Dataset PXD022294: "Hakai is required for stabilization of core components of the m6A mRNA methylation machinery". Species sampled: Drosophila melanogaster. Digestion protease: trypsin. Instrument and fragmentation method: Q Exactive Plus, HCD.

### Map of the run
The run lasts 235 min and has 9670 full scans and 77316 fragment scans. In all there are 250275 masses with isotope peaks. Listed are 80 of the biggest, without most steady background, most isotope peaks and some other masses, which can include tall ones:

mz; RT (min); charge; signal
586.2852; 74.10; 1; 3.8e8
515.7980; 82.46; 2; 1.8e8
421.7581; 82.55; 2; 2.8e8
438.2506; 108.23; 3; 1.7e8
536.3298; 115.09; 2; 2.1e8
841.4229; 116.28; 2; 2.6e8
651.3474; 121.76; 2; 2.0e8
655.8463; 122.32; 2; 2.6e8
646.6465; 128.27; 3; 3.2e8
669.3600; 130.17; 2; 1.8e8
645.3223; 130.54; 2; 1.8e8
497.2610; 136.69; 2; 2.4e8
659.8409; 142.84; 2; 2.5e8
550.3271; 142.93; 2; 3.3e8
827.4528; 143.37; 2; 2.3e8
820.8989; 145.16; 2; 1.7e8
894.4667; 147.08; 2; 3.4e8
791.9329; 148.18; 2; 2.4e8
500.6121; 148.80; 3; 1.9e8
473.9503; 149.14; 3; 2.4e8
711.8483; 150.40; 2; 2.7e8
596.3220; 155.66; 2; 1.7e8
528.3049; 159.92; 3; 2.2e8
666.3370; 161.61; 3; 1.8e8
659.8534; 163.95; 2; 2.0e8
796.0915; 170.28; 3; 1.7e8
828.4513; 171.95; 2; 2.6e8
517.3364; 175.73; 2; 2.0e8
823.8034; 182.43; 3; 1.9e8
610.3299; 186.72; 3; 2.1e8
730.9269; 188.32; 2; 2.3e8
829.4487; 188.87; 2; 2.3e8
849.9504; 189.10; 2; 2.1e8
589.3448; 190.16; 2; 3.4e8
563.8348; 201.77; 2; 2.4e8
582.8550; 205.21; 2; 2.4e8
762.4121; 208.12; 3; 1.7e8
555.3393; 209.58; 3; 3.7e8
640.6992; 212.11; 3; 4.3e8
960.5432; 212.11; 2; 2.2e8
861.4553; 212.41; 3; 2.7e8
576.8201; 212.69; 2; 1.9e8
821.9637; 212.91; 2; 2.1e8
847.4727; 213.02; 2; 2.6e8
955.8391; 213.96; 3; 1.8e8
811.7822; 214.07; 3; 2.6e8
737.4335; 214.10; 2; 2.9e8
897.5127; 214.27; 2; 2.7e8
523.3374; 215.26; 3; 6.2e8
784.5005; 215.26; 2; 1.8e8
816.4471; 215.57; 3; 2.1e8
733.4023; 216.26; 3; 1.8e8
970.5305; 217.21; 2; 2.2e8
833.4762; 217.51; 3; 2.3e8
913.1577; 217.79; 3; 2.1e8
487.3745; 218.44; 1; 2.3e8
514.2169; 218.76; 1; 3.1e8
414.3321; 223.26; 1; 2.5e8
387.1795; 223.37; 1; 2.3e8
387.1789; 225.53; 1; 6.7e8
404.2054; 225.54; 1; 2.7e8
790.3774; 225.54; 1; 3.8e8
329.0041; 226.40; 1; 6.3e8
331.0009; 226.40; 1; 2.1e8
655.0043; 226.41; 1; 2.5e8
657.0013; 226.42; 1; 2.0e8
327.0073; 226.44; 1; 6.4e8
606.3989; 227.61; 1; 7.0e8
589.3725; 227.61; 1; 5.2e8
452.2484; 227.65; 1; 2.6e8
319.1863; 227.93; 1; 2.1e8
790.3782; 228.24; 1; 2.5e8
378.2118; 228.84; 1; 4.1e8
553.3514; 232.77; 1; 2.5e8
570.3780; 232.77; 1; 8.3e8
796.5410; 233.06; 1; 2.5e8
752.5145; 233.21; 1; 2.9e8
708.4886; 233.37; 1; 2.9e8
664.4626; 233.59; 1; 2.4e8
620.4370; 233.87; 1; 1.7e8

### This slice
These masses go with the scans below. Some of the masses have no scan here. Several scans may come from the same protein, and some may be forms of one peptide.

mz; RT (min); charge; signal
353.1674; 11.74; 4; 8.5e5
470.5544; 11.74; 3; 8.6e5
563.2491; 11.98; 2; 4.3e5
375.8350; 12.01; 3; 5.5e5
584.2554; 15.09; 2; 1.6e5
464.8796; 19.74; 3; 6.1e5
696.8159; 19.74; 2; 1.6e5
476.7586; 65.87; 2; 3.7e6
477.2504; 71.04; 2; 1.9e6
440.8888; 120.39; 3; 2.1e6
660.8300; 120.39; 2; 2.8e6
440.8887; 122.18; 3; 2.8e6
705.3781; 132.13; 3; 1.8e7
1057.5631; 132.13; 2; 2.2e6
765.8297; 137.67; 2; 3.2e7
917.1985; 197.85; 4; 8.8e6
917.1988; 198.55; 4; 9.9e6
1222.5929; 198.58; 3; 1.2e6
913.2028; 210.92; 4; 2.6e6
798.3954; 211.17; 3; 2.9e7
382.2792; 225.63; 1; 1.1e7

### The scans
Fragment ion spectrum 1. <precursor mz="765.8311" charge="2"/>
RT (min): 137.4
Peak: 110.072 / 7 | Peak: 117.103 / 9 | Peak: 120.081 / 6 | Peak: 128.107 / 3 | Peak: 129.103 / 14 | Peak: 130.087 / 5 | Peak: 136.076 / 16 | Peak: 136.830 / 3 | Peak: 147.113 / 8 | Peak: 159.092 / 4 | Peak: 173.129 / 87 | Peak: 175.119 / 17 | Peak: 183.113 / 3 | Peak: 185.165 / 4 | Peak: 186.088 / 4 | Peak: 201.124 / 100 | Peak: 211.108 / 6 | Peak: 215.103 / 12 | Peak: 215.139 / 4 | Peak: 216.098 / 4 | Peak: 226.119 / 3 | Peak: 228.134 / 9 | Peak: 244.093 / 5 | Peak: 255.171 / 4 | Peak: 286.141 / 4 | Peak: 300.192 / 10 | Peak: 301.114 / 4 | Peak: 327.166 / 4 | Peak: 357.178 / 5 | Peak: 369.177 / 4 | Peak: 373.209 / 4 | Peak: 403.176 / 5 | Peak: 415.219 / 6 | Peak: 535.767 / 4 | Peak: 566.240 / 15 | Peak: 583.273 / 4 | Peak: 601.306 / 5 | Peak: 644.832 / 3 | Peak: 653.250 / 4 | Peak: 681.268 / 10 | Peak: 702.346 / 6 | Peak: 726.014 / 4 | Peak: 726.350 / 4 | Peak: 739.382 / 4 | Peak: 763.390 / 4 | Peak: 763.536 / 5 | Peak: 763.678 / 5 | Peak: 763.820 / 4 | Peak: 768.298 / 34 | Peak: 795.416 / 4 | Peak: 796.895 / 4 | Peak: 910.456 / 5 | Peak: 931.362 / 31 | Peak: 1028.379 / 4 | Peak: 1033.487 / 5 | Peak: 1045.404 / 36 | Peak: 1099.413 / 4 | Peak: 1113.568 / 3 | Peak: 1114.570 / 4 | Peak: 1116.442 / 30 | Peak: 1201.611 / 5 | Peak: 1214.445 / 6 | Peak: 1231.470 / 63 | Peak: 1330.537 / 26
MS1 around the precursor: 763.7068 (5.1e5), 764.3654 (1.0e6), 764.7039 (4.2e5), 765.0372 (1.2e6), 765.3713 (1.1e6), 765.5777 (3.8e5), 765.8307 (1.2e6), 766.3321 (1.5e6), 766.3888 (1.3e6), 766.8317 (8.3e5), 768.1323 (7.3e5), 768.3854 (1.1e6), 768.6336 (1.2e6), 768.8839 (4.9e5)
Interpreted peaks: y1 175.119; y2 403.176; y3 566.240; y4 681.268; y5 768.298; y6 931.362; y7 1045.404; y8 1116.442; y9 1231.470; y10 1330.537; b2 201.124; b3 300.192; b4 415.219; y7-NH3 1028.379; y8-NH3 1099.413; y9-NH3 1214.445; b2-H2O 183.113; b6-NH3 583.273; a2 173.129; internal AN 186.088; internal VD 215.103; internal VDA 286.141; internal DAN 301.114; immonium Y 136.076
Call: SLVDANYSDYC[+125.0477]R (prob. 99%)
Protein: Protein transport protein Sec31A (Sec31, A1Z7J6)

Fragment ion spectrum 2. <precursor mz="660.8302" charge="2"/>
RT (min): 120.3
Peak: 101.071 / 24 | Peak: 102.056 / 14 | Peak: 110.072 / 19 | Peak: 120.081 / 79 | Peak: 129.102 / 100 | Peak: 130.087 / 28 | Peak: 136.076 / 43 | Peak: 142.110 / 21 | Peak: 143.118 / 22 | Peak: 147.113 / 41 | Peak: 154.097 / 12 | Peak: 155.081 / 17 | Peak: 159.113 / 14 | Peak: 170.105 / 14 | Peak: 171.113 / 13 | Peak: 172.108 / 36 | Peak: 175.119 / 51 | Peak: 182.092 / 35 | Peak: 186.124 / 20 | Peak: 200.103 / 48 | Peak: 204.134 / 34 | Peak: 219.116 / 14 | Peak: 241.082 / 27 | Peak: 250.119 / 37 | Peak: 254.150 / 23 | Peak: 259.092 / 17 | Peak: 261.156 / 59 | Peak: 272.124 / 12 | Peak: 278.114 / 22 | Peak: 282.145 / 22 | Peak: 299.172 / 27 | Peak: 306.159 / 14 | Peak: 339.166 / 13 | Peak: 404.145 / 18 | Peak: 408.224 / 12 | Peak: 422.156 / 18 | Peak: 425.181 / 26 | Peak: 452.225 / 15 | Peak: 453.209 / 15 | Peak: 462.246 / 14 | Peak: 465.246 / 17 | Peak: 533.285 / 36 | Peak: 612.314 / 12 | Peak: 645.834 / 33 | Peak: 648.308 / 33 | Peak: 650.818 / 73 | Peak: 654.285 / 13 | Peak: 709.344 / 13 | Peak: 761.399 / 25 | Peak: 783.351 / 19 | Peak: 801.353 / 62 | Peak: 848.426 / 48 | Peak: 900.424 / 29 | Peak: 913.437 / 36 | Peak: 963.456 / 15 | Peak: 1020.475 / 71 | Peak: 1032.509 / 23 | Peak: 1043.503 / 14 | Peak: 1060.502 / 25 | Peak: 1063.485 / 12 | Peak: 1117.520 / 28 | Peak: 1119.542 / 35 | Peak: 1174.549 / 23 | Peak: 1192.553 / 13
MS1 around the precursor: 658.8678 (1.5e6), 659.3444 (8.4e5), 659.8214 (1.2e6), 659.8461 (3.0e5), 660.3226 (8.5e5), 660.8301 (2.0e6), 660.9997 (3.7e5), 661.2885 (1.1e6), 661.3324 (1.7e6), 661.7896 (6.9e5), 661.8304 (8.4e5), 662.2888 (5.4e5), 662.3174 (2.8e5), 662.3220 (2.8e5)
Interpreted peaks: y1 147.113; y2 204.134; y3 261.156; y4 408.224; y5 465.246; y6 612.314; b6 709.344; b8 913.437; b9 1060.502; b10 1117.520; b11 1174.549; y1-H2O 129.102; y1-NH3 130.087; y2-H2O 186.124; a9 1032.509; immonium F 120.081
Call: RPC[+125.0477]GVAFGFGGK (prob. 99%)
Protein: Protein transport protein Sec31A (Sec31, A1Z7J6)

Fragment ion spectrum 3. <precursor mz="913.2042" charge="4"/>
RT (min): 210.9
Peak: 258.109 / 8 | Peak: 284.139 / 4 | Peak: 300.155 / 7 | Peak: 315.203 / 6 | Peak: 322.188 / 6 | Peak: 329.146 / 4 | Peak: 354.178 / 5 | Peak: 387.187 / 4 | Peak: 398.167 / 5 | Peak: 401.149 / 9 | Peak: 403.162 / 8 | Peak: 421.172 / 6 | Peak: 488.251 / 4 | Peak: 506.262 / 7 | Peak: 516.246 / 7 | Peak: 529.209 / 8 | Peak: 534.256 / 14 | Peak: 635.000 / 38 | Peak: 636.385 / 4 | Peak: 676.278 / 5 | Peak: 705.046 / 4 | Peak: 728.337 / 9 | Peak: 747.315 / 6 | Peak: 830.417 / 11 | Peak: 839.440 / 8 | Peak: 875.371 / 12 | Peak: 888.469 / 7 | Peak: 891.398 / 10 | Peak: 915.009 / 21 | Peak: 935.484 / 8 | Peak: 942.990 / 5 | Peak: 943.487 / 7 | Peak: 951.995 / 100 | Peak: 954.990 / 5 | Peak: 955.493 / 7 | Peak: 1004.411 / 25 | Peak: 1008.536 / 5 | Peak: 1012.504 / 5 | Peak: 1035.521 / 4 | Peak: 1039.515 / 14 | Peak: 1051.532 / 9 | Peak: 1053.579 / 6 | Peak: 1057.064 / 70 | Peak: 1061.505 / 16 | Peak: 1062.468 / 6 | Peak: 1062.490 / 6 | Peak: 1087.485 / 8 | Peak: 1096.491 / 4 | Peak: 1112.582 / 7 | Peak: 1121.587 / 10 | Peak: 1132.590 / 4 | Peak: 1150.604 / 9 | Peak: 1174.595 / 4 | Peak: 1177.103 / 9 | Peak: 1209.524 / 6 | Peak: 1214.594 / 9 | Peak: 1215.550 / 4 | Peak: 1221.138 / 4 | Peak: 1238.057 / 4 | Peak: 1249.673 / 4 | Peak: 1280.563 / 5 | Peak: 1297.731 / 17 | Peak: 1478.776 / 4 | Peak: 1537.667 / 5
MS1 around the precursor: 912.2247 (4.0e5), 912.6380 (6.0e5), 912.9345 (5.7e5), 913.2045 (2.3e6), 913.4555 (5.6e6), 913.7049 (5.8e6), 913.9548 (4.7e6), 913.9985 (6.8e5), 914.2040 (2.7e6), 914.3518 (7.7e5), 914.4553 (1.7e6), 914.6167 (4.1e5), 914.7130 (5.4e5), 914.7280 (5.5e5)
Interpreted peaks: y3 315.203; y6 636.385; y8 888.469; y9 1051.532; y10 1150.604; y11 1249.673; y13 1478.776; y15^2+ 839.440; y17^2+ 951.995; y17^3+ 635.000; y18^2+ 1008.536; y19^2+ 1057.064; y19^3+ 705.046; y20^2+ 1121.587; y22^2+ 1221.138; y28^3+ 1039.515; b3 300.155; b4 387.187; b5 534.256; b11 1209.524; b12 1280.563; b14 1537.667; y10-H2O 1132.590; y17-H2O^2+ 942.990; y17-NH3^2+ 943.487; y20-H2O^2+ 1112.582; y21-NH3^2+ 1177.103; b5-H2O 516.246; a5 506.262; internal QE 258.109; internal LAH 322.188; internal AQE 329.146; internal PQQ 354.178; internal PGMD 401.149; internal ADSF 421.172; internal PGMDQ 529.209; internal PGMDQF 676.278
Call: IADSFPGMDQFAQEPIPQQATQVVYHDLAHAPK (prob. 90%)
Protein: Protein transport protein Sec31A (Sec31, A1Z7J6)

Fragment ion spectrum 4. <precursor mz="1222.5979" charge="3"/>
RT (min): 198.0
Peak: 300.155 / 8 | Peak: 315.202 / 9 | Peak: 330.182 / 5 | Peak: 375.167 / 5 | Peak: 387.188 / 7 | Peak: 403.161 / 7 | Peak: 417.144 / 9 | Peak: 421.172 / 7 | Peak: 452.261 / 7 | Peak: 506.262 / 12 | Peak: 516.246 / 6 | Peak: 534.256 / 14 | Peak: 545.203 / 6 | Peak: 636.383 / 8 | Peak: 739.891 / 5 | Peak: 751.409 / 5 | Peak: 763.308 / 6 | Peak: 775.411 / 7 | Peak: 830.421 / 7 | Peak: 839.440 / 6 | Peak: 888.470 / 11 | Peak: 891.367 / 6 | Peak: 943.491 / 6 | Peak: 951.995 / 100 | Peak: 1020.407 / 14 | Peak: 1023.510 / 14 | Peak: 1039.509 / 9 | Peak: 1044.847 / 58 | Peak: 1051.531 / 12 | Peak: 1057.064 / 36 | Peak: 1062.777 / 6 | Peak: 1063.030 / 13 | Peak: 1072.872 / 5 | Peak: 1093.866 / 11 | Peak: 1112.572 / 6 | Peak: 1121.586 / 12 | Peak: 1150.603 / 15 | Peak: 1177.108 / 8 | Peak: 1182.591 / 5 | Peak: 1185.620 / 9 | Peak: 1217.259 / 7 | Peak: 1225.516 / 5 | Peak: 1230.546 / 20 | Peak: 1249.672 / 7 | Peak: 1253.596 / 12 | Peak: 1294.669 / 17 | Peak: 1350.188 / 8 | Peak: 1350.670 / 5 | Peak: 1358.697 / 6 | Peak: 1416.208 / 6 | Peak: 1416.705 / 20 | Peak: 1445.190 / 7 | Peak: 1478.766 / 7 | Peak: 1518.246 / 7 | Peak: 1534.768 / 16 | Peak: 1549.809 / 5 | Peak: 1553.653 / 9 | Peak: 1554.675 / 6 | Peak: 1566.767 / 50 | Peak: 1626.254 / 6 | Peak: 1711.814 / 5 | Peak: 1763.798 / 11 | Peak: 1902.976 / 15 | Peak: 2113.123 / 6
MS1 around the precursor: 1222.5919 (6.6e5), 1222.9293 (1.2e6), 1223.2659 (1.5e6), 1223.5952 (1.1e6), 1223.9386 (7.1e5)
Against scan 3, this peptide measures about 15.98 Da heavier. Shared peaks include that scan's y9, y10, y11, y13, y15^2+, y17^2+, y19^2+ and y20^2+. Moved by the same mass: that scan's b11 to 1225.516, b14 to 1553.653.
Interpreted peaks: y3 315.202; y4 452.261; y6 636.383; y7 751.409; y8 888.470; y9 1051.531; y10 1150.603; y11 1249.672; y13 1478.766; y13^2+ 739.891; y14 1549.809; y14^2+ 775.411; y15^2+ 839.440; y17 1902.976; y17^2+ 951.995; y19 2113.123; y19^2+ 1057.064; y20^2+ 1121.586; y21^2+ 1185.620; y23^2+ 1294.669; y24^2+ 1358.697; y25^2+ 1416.208; y27^2+ 1518.246; y28^2+ 1566.767; b3 300.155; b4 387.188; b5 534.256; b11 1225.516; b14 1553.653; b16 1763.798; b31^2+ 1711.814; y17-NH3^2+ 943.491; y20-H2O^2+ 1112.572; y21-NH3^2+ 1177.108; y24-NH3^2+ 1350.188; y28-CH4SO^2+ 1534.768; b5-H2O 516.246; a5 506.262; internal PGM[+15.9949]D 417.144; internal ADSF 421.172; internal PGM[+15.9949]DQ 545.203; y25^2+ isotope 1416.705
Call: IADSFPGM[+15.9949]DQFAQEPIPQQATQVVYHDLAHAPK (prob. 99%)
Protein: Protein transport protein Sec31A (Sec31, A1Z7J6)

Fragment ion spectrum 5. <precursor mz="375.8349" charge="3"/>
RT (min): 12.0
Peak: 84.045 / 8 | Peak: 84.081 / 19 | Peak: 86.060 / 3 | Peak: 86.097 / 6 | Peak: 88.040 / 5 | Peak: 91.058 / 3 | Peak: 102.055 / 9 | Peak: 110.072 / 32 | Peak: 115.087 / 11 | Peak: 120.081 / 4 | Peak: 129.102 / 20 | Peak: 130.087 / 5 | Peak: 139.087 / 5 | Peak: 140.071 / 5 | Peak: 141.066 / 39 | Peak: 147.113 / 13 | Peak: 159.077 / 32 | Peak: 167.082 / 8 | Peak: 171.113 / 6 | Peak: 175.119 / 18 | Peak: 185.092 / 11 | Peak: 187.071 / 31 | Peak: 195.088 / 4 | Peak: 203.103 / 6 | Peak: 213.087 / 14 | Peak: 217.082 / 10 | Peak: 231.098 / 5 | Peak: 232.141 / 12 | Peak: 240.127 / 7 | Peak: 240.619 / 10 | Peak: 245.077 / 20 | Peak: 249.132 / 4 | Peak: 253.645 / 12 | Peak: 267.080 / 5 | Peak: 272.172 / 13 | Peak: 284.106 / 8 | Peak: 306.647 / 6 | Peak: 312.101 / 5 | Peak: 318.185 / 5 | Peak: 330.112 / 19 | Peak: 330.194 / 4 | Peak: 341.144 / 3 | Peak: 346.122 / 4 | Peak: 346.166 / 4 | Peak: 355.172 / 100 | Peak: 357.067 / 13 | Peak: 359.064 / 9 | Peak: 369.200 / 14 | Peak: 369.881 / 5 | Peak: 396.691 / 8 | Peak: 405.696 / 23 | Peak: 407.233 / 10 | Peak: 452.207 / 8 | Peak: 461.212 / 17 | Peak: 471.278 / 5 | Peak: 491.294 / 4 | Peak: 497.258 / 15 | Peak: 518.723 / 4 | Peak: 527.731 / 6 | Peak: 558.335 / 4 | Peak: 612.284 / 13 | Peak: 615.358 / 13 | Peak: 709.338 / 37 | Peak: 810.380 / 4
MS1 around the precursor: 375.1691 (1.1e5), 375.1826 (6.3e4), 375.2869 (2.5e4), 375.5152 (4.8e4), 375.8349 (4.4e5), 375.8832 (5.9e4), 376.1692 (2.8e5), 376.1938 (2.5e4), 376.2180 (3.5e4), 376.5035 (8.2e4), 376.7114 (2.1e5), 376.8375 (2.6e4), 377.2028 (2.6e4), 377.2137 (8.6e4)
Interpreted peaks: y1 175.119; y2 232.141; y3 369.200; y4 497.258; y4^2+ 249.132; y5 612.284; y5^2+ 306.647; y6 709.338; y6^2+ 355.172; y7 810.380; y7^2+ 405.696; y9^2+ 527.731; b2 187.071; y4-NH3^2+ 240.619; y6-H2O^2+ 346.166; y7-H2O^2+ 396.691; y8-H2O^2+ 461.212; y9-H2O^2+ 518.723; a2 159.077; internal PD-CO 185.092; internal HG 195.088; internal ET-CO 203.103; internal PD 213.087; internal DE-CO 217.082; internal ET 231.098; internal DE 245.077; internal PDQ 341.144; internal DET 346.122; immonium E-H2O 84.045; immonium D 88.040; immonium E 102.055; immonium H 110.072
Call: ADETPDQHGR (prob. 99%)
Protein: Protein transport protein Sec31A (Sec31, A1Z7J6)

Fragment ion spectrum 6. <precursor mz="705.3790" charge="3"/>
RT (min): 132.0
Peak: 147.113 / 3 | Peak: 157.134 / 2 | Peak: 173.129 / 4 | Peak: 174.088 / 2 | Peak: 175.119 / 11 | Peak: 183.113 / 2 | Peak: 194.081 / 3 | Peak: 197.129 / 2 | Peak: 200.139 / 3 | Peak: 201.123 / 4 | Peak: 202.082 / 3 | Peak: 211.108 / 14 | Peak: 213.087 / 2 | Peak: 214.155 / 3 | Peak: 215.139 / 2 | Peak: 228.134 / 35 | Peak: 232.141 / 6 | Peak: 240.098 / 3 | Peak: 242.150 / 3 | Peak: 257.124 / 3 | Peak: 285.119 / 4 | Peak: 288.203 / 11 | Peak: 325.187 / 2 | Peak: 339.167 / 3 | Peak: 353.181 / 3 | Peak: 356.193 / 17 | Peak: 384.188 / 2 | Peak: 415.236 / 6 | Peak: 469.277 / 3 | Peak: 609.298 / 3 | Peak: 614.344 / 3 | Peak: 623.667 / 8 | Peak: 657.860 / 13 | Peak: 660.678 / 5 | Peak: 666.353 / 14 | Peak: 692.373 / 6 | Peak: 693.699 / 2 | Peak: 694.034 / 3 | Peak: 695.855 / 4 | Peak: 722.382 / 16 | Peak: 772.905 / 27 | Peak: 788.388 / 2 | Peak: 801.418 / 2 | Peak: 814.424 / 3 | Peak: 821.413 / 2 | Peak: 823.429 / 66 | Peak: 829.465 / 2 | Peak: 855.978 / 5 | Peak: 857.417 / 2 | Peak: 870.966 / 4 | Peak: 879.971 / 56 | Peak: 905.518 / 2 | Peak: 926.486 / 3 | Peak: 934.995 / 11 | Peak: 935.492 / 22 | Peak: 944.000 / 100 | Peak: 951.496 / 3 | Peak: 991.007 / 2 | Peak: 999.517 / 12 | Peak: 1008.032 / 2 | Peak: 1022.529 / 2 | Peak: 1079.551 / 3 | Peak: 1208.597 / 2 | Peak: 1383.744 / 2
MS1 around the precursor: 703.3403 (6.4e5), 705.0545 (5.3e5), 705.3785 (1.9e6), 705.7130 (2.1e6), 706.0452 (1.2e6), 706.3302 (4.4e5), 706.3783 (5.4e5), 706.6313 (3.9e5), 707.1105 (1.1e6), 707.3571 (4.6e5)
Interpreted peaks: y1 175.119; y7 829.465; y7^2+ 415.236; y11^2+ 614.344; y12^2+ 657.860; y13^2+ 722.382; y14^2+ 772.905; y15^2+ 823.429; y16^2+ 879.971; y17^2+ 944.000; y18^2+ 1008.032; b2 228.134; b3 356.193; b4 469.277; y8-H2O 926.486; y15-H2O^2+ 814.424; y16-H2O^2+ 870.966; y17-H2O^2+ 934.995; y17-NH3^2+ 935.492; y18-NH3^2+ 999.517; b2-NH3 211.108; b3-NH3 339.167; a2 200.139; internal LT-H2O 197.129; internal QL-CO 214.155; internal LT 215.139; internal QL 242.150; internal QQ 257.124
Call: VQQLTTESALVDRANALER (prob. 98%)
Protein: Protein transport protein Sec31A (Sec31, A1Z7J6)

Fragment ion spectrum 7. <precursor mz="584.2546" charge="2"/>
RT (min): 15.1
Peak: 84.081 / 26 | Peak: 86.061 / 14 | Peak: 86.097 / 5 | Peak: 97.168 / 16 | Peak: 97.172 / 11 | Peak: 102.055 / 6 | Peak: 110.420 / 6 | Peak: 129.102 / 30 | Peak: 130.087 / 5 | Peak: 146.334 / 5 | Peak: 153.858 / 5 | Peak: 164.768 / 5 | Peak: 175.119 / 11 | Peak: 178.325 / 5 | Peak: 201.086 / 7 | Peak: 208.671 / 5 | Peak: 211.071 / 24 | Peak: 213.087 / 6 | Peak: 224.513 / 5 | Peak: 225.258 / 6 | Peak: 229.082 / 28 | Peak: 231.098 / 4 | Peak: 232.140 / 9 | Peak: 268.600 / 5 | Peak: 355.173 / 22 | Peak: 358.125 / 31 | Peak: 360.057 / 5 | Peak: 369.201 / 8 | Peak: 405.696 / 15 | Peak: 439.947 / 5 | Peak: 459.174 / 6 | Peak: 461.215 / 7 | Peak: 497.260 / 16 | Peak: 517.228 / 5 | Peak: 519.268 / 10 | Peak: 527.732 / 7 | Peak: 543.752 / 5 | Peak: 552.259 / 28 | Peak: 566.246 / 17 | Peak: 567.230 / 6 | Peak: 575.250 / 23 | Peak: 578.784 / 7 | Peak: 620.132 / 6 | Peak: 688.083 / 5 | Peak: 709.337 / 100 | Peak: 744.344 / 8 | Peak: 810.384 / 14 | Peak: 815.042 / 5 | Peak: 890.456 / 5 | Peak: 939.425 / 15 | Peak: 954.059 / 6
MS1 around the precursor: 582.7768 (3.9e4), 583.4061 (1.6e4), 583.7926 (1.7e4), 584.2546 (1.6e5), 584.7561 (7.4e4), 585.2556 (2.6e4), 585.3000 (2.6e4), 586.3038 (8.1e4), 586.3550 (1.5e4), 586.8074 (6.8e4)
Against scan 5, this peptide measures about 42.01 Da heavier. Shared peaks include scan 5's y2, y3, y4, y6, y6^2+, y7, y7^2+ and y9^2+. Moved by the same mass: scan 5's b2 to 229.082.
Interpreted peaks: y1 175.119; y2 232.140; y3 369.201; y4 497.260; y6 709.337; y6^2+ 355.173; y7 810.384; y7^2+ 405.696; y8 939.425; y9^2+ 527.732; b2 229.082; b3 358.125; b4 459.174; y8-H2O^2+ 461.215; b2-H2O 211.071; a1 86.061; a2 201.086; precursor-H2O^2+ 575.250; internal PD 213.087; internal ET 231.098; immonium E 102.055
Call: [+42.0106]-ADETPDQHGR (prob. 90%)
Protein: Protein transport protein Sec31A (Sec31, A1Z7J6)

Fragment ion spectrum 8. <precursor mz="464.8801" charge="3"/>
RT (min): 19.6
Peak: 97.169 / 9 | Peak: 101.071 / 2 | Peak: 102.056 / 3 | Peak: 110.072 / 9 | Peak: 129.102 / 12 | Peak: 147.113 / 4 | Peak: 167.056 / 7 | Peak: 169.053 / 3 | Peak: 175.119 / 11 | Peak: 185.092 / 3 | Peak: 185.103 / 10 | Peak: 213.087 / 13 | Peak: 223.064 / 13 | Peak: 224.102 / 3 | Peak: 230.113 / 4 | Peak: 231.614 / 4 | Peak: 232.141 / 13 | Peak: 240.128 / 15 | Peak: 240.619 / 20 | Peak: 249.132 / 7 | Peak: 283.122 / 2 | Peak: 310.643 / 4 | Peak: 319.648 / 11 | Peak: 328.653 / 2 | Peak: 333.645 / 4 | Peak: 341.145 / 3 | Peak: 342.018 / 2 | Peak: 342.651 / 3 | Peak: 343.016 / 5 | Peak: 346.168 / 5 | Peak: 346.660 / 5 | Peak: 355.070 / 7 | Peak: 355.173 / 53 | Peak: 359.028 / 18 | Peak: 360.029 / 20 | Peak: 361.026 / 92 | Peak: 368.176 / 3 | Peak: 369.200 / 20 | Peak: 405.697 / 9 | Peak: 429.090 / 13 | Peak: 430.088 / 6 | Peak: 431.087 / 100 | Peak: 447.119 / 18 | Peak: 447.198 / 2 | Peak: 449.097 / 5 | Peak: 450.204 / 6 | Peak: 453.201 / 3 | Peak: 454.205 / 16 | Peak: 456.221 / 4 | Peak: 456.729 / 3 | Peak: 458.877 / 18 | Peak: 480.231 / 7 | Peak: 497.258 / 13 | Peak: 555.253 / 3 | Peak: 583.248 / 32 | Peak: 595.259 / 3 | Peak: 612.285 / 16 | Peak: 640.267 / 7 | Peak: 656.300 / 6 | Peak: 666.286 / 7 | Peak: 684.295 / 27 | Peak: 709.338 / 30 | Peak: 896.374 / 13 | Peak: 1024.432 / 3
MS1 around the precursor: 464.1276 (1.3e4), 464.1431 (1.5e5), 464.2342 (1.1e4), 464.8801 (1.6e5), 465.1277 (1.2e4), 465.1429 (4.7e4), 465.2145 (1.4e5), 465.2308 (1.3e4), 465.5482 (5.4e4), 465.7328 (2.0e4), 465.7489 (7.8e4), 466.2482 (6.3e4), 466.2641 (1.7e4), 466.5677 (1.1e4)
Relative to scan 5, this peptide measures about 267.14 Da heavier. Recurring here: scan 5's y2, y3, y4, y4^2+, y5, y6, y6^2+ and y7^2+. Shifted by that mass: that scan's b2 to 454.205 (b4 here).
Interpreted peaks: y1 175.119; y2 232.141; y3 369.200; y3^2+ 185.103; y4 497.258; y4^2+ 249.132; y5 612.285; y6 709.338; y6^2+ 355.173; y7^2+ 405.697; b4 454.205; b5 583.248; b6 684.295; b6^2+ 342.651; b8 896.374; b9 1024.432; y4-NH3 480.231; y4-NH3^2+ 240.619; y5-NH3 595.259; y6-H2O^2+ 346.168; y6-NH3^2+ 346.660; b5-H2O^2+ 283.122; b6-H2O 666.286; b6-H2O^2+ 333.645; a5 555.253; a6 656.300; precursor-H2O^3+ 458.877; internal PD-CO 185.092; internal PD 213.087; internal PDQ 341.145; immonium Q 101.071; immonium E 102.056; immonium H 110.072
Call: [-17.0265]-QRADETPDQHGR (prob. 99%)
Protein: Protein transport protein Sec31A (Sec31, A1Z7J6)

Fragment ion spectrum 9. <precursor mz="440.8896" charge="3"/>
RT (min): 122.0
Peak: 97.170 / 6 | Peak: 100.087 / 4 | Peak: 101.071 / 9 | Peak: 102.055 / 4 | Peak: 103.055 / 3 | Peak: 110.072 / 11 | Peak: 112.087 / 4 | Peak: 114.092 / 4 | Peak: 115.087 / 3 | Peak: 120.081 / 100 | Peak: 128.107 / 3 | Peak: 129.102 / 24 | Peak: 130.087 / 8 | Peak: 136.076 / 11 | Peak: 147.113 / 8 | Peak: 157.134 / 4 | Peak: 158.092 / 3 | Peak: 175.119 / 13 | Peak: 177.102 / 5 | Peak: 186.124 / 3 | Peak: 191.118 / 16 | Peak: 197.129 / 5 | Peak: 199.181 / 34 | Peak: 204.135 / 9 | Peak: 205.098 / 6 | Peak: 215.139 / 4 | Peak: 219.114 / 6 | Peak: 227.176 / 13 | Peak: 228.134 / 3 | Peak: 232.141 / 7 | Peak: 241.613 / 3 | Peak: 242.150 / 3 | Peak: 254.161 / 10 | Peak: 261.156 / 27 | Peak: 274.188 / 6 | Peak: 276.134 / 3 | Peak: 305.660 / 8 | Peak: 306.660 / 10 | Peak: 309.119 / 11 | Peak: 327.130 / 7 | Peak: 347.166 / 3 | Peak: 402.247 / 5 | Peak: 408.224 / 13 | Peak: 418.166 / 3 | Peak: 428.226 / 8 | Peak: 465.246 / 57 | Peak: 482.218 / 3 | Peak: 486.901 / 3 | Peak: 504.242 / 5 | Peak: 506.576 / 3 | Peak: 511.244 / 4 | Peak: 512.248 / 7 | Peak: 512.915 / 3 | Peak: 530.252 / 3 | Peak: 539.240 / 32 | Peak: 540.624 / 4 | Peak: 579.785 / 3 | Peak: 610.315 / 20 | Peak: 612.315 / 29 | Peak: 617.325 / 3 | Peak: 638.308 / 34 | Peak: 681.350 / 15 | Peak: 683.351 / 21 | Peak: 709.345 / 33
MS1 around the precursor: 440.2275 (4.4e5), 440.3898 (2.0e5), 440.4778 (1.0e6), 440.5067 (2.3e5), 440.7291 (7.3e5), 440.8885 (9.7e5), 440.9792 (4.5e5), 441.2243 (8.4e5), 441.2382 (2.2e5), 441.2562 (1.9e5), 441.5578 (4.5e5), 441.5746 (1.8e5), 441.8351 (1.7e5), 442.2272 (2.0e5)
The same neutral mass as scan 2, at another charge, but 2 min later. Shared peaks include that scan's b6, y1, y2, y3, y4, y5 and y6.
Interpreted peaks: y1 147.113; y2 204.135; y3 261.156; y4 408.224; y5 465.246; y6 612.315; y6^2+ 306.660; y7 683.351; b2 254.161; b3 482.218; b3^2+ 241.613; b4 539.240; b5 638.308; b6 709.345; y1-H2O 129.102; y1-NH3 130.087; y2-H2O 186.124; a4 511.244; a5 610.315; a6 681.350; internal FG-CO 177.102; internal AF-CO 191.118; internal FG 205.098; internal AF 219.114; internal GVA 228.134; internal AFG 276.134; immonium R-NH3 112.087; immonium F 120.081
Call: RPC[+125.0477]GVAFGFGGK (prob. 99%)
Protein: Protein transport protein Sec31A (Sec31, A1Z7J6)

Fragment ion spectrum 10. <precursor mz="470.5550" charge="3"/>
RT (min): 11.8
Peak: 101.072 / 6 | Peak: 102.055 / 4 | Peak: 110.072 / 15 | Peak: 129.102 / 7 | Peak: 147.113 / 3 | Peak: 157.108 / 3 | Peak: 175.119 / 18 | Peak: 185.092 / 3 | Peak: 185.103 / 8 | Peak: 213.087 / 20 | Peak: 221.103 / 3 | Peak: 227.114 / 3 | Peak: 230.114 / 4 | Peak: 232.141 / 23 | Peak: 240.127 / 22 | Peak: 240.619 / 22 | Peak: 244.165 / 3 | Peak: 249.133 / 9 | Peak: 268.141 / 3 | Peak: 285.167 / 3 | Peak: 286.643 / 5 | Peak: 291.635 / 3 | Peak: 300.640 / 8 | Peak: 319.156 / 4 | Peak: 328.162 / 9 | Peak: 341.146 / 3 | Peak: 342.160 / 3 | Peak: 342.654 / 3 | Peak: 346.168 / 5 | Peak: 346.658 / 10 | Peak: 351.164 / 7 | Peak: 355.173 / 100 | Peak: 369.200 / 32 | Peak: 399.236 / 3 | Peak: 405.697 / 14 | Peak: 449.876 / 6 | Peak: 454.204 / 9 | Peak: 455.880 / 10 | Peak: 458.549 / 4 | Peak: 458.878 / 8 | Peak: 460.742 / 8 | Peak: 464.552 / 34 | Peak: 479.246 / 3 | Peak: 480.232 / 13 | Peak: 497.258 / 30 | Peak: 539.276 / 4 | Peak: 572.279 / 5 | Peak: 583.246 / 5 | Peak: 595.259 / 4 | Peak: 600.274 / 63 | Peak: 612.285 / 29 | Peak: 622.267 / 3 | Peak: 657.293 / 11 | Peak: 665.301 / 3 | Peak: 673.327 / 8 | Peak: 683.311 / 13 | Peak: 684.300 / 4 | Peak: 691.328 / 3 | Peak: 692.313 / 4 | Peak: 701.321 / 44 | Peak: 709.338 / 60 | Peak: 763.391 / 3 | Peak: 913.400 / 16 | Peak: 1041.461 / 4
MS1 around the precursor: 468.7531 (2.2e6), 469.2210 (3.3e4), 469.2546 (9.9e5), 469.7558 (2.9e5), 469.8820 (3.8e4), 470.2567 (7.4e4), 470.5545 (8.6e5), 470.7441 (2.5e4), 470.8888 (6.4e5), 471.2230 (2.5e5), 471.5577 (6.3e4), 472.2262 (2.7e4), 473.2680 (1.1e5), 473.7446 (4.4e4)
Relative to scan 8, this peptide measures about 17.02 Da heavier. Shared peaks include scan 8's y3, y3^2+, y4, y4^2+, y5, y6, y6^2+ and y7^2+. Shifted by that mass, divided by the ion's charge: scan 8's b5 to 600.274, b6 to 701.321, b6^2+ to 351.164, b8 to 913.400, b9 to 1041.461.
Interpreted peaks: y1 175.119; y2 232.141; y3 369.200; y3^2+ 185.103; y4 497.258; y4^2+ 249.133; y5 612.285; y6 709.338; y6^2+ 355.173; y7^2+ 405.697; b2 285.167; b5 600.274; b5^2+ 300.640; b6 701.321; b6^2+ 351.164; b8 913.400; b9 1041.461; y1-H2O 157.108; y4-H2O 479.246; y4-NH3 480.232; y4-NH3^2+ 240.619; y5-NH3 595.259; y6-H2O 691.328; y6-NH3 692.313; y6-H2O^2+ 346.168; y6-NH3^2+ 346.658; b2-NH3 268.141; b4-NH3 454.204; b4-H2O^2+ 227.114; b5-NH3 583.246; b5-H2O^2+ 291.635; b6-H2O 683.311; b6-NH3 684.300; b6-H2O^2+ 342.160; b6-NH3^2+ 342.654; a1 101.072; a5 572.279; a6 673.327; precursor-H2O^3+ 464.552; internal PD-CO 185.092; internal PD 213.087; internal PDQ 341.146; immonium E 102.055; immonium H 110.072
Call: QRADETPDQHGR (prob. 99%)
Protein: Protein transport protein Sec31A (Sec31, A1Z7J6)

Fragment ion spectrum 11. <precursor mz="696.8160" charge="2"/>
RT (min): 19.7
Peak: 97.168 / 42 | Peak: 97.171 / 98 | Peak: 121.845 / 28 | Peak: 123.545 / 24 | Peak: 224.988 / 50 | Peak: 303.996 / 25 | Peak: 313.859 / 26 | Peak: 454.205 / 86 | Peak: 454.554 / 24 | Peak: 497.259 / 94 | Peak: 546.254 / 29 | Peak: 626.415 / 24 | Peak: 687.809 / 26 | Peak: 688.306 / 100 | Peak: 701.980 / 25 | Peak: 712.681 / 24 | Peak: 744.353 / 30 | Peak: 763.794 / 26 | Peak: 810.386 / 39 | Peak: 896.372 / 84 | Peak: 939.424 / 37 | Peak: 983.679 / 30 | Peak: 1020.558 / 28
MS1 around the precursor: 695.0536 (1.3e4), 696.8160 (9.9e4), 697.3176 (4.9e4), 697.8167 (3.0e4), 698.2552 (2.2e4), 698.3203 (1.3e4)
Same neutral mass as scan 8, at another charge and at about the same time. Shared peaks include scan 8's b4, b8 and y4.
Interpreted peaks: y4 497.259; y7 810.386; y8 939.424; b4 454.205; b8 896.372; precursor-H2O^2+ 687.809; precursor-NH3^2+ 688.306
Call: [-17.0265]-QRADETPDQHGR (prob. 90%)
Protein: Protein transport protein Sec31A (Sec31, A1Z7J6)

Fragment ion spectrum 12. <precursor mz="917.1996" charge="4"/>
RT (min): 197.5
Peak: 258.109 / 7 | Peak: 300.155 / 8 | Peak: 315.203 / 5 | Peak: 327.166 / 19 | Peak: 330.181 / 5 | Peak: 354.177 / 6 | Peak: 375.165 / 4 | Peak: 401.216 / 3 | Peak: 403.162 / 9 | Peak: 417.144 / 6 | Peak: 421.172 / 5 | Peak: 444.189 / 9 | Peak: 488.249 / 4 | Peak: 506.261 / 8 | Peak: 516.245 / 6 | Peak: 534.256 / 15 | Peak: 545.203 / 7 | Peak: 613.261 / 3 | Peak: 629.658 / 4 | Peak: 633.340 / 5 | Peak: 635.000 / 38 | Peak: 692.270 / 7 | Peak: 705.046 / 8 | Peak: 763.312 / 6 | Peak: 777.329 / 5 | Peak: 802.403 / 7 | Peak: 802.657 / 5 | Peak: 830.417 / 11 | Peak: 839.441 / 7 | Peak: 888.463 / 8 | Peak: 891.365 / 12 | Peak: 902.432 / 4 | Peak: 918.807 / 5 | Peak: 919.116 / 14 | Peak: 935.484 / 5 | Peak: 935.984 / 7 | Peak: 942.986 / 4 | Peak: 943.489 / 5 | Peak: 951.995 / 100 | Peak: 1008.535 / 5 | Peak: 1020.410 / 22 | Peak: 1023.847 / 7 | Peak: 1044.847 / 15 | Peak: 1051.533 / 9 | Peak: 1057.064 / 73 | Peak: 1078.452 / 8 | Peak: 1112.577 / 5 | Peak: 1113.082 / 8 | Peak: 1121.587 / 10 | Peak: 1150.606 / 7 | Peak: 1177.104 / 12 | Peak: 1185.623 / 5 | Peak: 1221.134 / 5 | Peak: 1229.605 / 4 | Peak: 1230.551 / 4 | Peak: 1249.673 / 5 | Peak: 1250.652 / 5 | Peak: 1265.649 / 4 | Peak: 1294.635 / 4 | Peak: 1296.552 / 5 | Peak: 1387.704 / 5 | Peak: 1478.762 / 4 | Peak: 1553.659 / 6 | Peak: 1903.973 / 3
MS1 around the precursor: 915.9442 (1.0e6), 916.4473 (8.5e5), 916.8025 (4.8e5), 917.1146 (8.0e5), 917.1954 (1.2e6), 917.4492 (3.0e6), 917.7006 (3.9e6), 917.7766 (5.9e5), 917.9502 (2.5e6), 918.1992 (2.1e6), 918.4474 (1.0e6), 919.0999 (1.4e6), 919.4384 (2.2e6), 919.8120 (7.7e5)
The same neutral mass as scan 4, at another charge. Recurring here: that scan's y9, y10, y11, y15^2+, y17^2+, y19^2+, y20^2+ and y21^2+.
Interpreted peaks: y3 315.203; y8 888.463; y9 1051.533; y10 1150.606; y11 1249.673; y15^2+ 839.441; y17^2+ 951.995; y17^3+ 635.000; y18^2+ 1008.535; y19^2+ 1057.064; y19^3+ 705.046; y20^2+ 1121.587; y21^2+ 1185.623; y22^2+ 1221.134; y28^3+ 1044.847; b3 300.155; b5 534.256; b10 1078.452; b12 1296.552; b14 1553.659; y17-H2O^2+ 942.986; y17-NH3^2+ 943.489; y20-H2O^2+ 1112.577; y20-NH3^2+ 1113.082; y21-NH3^2+ 1177.104; b5-H2O 516.245; a5 506.261; internal QE 258.109; internal PQQ 354.177; internal PGM[+15.9949]D 417.144; internal ADSF 421.172; internal PGM[+15.9949]DQ 545.203; internal PGM[+15.9949]DQF 692.270
Call: IADSFPGM[+15.9949]DQFAQEPIPQQATQVVYHDLAHAPK (prob. 99%)
Protein: Protein transport protein Sec31A (Sec31, A1Z7J6)

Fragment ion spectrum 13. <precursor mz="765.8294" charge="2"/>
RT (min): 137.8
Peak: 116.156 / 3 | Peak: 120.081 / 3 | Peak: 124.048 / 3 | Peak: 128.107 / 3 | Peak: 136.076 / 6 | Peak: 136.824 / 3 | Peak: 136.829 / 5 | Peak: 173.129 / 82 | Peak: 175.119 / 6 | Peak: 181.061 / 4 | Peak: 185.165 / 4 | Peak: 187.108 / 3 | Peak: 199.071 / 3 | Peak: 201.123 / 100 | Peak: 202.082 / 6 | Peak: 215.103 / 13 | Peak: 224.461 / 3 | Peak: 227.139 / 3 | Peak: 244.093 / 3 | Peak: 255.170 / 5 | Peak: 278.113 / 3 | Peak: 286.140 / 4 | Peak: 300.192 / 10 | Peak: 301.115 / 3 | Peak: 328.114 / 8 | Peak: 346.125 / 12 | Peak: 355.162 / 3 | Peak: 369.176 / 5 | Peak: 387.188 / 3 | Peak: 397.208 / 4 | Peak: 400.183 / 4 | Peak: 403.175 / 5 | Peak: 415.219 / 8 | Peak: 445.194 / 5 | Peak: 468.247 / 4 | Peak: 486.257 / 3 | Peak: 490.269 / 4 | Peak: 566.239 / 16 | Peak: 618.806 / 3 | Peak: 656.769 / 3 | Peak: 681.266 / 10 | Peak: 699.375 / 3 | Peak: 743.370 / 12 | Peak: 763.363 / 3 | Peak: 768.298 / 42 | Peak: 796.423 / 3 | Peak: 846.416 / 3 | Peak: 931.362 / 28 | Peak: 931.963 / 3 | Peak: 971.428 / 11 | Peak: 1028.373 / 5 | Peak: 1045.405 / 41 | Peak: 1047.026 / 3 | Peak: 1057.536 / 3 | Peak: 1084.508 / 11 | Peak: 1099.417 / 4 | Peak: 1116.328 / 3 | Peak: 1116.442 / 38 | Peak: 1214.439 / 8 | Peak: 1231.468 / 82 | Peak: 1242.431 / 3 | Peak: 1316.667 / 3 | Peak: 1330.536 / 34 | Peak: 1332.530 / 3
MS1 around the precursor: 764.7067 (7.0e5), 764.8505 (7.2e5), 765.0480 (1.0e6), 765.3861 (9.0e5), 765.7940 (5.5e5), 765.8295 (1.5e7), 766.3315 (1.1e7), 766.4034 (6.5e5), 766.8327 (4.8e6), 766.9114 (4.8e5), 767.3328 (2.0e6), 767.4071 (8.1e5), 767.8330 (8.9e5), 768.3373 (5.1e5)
The same precursor as scan 1 and at about the same time. The peaks in common include that scan's y3, y4, y5, y6, y7, y8, y9 and y10.
Interpreted peaks: y1 175.119; y2 403.175; y3 566.239; y4 681.266; y5 768.298; y6 931.362; y7 1045.405; y8 1116.442; y9 1231.468; y10 1330.536; b2 201.123; b3 300.192; b4 415.219; b5 486.257; b7 763.363; y7-NH3 1028.373; y8-NH3 1099.417; y9-NH3 1214.439; y10-H2O^2+ 656.769; b4-H2O 397.208; b5-H2O 468.247; a2 173.129; internal VD-CO 187.108; internal VD 215.103; internal NY 278.113; internal VDA 286.140; internal DAN 301.115; internal VDAN 400.183; immonium Y 136.076
Call: SLVDANYSDYC[+125.0477]R (prob. 99%)
Protein: Protein transport protein Sec31A (Sec31, A1Z7J6)

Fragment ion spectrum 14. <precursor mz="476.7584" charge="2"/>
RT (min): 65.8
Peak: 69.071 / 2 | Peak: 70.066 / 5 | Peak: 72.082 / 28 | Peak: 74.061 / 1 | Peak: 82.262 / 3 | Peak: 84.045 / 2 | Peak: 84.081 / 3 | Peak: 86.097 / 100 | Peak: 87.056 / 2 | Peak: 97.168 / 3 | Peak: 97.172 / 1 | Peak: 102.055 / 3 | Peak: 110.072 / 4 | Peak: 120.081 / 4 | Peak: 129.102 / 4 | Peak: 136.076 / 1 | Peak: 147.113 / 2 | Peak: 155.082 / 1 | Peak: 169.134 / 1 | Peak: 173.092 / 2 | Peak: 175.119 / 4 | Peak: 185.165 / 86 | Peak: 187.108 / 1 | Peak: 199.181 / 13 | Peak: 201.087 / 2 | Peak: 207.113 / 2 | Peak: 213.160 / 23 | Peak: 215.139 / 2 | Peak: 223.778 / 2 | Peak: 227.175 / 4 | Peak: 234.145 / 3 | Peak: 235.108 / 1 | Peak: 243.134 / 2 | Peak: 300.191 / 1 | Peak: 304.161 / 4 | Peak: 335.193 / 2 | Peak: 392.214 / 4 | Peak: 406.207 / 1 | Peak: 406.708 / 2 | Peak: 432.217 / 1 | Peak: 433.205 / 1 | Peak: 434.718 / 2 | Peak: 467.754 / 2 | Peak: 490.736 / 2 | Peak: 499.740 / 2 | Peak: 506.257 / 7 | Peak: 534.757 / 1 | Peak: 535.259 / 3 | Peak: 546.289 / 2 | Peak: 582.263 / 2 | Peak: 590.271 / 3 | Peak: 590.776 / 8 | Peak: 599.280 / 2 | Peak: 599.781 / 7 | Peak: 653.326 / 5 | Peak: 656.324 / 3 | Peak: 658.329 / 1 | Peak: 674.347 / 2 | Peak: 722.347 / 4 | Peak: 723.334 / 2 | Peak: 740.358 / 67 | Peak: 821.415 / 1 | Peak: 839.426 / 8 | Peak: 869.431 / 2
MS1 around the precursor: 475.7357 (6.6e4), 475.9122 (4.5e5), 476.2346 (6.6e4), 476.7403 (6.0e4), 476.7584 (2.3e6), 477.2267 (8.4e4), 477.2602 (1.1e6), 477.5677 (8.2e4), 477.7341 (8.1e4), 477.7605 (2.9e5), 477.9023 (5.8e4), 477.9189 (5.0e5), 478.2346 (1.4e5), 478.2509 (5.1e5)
Interpreted peaks: y1 147.113; y2 234.145; y3 335.193; y4 392.214; y5 506.257; y6 653.326; y7 740.358; y8 839.426; b2 213.160; b3 300.191; y1-H2O 129.102; y7-H2O 722.347; y7-NH3 723.334; y8-H2O 821.415; a2 185.165; precursor-H2O^2+ 467.754; internal VS 187.108; internal SF-CO 207.113; internal SF 235.108; immonium V 72.082; immonium T 74.061; immonium K-NH3 84.081; immonium L/I 86.097; immonium N 87.056; immonium F 120.081
Call: LVSFNGTSK (prob. 99%)
Protein: Protein transport protein Sec31A (Sec31, A1Z7J6)

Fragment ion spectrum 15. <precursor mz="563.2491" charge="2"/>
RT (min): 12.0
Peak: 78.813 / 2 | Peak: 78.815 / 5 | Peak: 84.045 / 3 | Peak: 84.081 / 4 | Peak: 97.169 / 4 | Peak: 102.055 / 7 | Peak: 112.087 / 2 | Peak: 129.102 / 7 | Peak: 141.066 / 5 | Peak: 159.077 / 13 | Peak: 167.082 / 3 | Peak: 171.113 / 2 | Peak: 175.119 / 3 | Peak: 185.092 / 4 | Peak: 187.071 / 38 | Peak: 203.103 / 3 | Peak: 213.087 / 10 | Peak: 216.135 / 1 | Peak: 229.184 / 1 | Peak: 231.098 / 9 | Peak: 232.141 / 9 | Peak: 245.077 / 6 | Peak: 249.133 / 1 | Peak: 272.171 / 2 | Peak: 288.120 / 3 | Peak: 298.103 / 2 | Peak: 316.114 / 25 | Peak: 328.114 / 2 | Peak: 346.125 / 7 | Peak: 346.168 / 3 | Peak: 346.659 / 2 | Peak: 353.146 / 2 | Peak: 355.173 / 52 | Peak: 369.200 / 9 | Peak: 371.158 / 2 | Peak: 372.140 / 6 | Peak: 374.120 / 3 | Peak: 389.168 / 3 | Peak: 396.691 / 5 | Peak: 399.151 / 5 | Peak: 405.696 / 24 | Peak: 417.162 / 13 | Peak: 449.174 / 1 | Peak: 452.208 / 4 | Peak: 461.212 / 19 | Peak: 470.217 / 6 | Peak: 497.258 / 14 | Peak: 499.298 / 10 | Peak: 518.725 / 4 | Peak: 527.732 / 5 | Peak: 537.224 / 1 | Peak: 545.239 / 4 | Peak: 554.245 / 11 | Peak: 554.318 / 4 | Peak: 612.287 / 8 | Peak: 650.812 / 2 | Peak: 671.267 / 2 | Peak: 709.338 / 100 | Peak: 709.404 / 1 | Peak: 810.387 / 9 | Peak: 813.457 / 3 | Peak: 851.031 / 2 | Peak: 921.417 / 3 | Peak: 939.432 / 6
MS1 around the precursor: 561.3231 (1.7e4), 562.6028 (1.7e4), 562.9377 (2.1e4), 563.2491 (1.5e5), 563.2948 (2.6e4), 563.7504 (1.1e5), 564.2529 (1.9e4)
The same neutral mass as scan 5, in a different charge state and at about the same time. Shared peaks include scan 5's y3, y4, y5, y6, y6^2+, y7, y7^2+ and y9^2+.
Interpreted peaks: y1 175.119; y2 232.141; y3 369.200; y4 497.258; y5 612.287; y6 709.338; y6^2+ 355.173; y7 810.387; y7^2+ 405.696; y8 939.432; y8^2+ 470.217; y9^2+ 527.732; b2 187.071; b3 316.114; b4 417.162; y6-H2O^2+ 346.168; y6-NH3^2+ 346.659; y7-H2O^2+ 396.691; y8-H2O 921.417; y8-H2O^2+ 461.212; y9-H2O^2+ 518.725; b3-H2O 298.103; b4-H2O 399.151; a2 159.077; a3 288.120; a4 389.168; precursor-H2O^2+ 554.245; internal PD-CO 185.092; internal ET-CO 203.103; internal PD 213.087; internal ET 231.098; internal DE 245.077; internal DET-H2O 328.114; internal DET 346.125; immonium E-H2O 84.045; immonium E 102.055; immonium R-NH3 112.087
Call: ADETPDQHGR (prob. 99%)
Protein: Protein transport protein Sec31A (Sec31, A1Z7J6)

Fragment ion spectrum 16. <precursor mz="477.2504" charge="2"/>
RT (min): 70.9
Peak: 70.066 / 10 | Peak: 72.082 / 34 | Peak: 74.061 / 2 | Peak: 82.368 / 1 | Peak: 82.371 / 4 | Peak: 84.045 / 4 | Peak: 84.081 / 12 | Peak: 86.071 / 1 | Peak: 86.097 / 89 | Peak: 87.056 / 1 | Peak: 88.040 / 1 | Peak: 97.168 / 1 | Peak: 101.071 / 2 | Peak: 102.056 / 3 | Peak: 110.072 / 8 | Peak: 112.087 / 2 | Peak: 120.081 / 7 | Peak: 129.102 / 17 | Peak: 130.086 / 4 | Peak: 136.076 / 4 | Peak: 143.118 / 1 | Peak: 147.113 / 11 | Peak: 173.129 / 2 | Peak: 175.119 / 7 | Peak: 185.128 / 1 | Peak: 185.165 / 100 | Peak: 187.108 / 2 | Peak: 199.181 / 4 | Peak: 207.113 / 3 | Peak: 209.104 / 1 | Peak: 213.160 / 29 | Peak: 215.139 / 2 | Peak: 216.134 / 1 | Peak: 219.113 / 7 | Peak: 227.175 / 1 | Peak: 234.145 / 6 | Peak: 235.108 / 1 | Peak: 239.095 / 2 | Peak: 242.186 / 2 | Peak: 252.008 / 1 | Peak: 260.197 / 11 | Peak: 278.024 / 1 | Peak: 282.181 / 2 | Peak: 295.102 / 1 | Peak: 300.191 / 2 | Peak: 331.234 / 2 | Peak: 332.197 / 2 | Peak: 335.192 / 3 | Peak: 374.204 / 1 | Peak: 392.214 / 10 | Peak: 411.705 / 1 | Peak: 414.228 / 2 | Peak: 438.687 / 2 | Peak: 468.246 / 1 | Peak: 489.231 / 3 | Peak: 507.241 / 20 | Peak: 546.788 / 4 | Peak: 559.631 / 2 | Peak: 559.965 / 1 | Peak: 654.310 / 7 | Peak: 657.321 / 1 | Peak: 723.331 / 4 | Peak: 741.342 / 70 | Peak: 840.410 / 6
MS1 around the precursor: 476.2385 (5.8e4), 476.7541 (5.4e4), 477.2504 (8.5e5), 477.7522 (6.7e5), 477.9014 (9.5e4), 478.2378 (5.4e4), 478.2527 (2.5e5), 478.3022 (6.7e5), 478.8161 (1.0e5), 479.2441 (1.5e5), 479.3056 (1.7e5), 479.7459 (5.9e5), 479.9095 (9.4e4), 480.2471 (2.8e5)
Relative to scan 14, the neutral mass is about 0.98 Da heavier. Shared peaks include that scan's b2, b3, y1, y2, y3 and y4. Moved by the same mass: scan 14's y5 to 507.241, y6 to 654.310, y7 to 741.342, y8 to 840.410.
Interpreted peaks: y1 147.113; y2 234.145; y3 335.192; y4 392.214; y5 507.241; y6 654.310; y7 741.342; y8 840.410; b2 213.160; b3 300.191; y1-H2O 129.102; y1-NH3 130.086; y2-H2O 216.134; y4-H2O 374.204; y5-H2O 489.231; y7-H2O 723.331; y8-H2O^2+ 411.705; b3-H2O 282.181; a2 185.165; precursor-H2O^2+ 468.246; internal VS 187.108; internal SF-CO 207.113; internal SF 235.108; immonium V 72.082; immonium T 74.061; immonium K-NH3 84.081; immonium L/I 86.097; immonium F 120.081
Call: LVSFN[+0.9840]GTSK (prob. 99%)
Protein: Protein transport protein Sec31A (Sec31, A1Z7J6)

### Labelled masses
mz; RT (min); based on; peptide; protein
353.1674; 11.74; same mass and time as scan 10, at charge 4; QRADETPDQHGR; Sec31
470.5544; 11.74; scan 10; QRADETPDQHGR; Sec31
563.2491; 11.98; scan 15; ADETPDQHGR; Sec31
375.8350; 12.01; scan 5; ADETPDQHGR; Sec31
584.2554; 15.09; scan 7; [+42.0106]-ADETPDQHGR; Sec31
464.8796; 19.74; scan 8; [-17.0265]-QRADETPDQHGR; Sec31
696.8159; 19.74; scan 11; [-17.0265]-QRADETPDQHGR; Sec31
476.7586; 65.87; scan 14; LVSFNGTSK; Sec31
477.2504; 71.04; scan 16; LVSFN[+0.9840]GTSK; Sec31
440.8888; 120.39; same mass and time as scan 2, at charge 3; RPC[+125.0477]GVAFGFGGK; Sec31
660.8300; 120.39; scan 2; RPC[+125.0477]GVAFGFGGK; Sec31
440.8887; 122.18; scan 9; RPC[+125.0477]GVAFGFGGK; Sec31
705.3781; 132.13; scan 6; VQQLTTESALVDRANALER; Sec31
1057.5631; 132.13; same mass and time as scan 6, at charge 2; VQQLTTESALVDRANALER; Sec31
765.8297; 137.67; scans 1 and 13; SLVDANYSDYC[+125.0477]R; Sec31
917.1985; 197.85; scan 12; IADSFPGM[+15.9949]DQFAQEPIPQQATQVVYHDLAHAPK; Sec31
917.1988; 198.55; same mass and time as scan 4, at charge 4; IADSFPGM[+15.9949]DQFAQEPIPQQATQVVYHDLAHAPK; Sec31
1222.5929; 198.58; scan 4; IADSFPGM[+15.9949]DQFAQEPIPQQATQVVYHDLAHAPK; Sec31
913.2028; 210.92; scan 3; IADSFPGMDQFAQEPIPQQATQVVYHDLAHAPK; Sec31
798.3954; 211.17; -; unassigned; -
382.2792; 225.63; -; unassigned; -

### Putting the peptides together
- Scans 1, 2, 3, 4, 5, 6, 7, 8, 9, 10, 11, 12, 13, 14, 15 and 16: 7 peptides of Protein transport protein Sec31A (Sec31, A1Z7J6). These scans cover residues 344-376, 380-400 and 404-446 of its 1241 residues.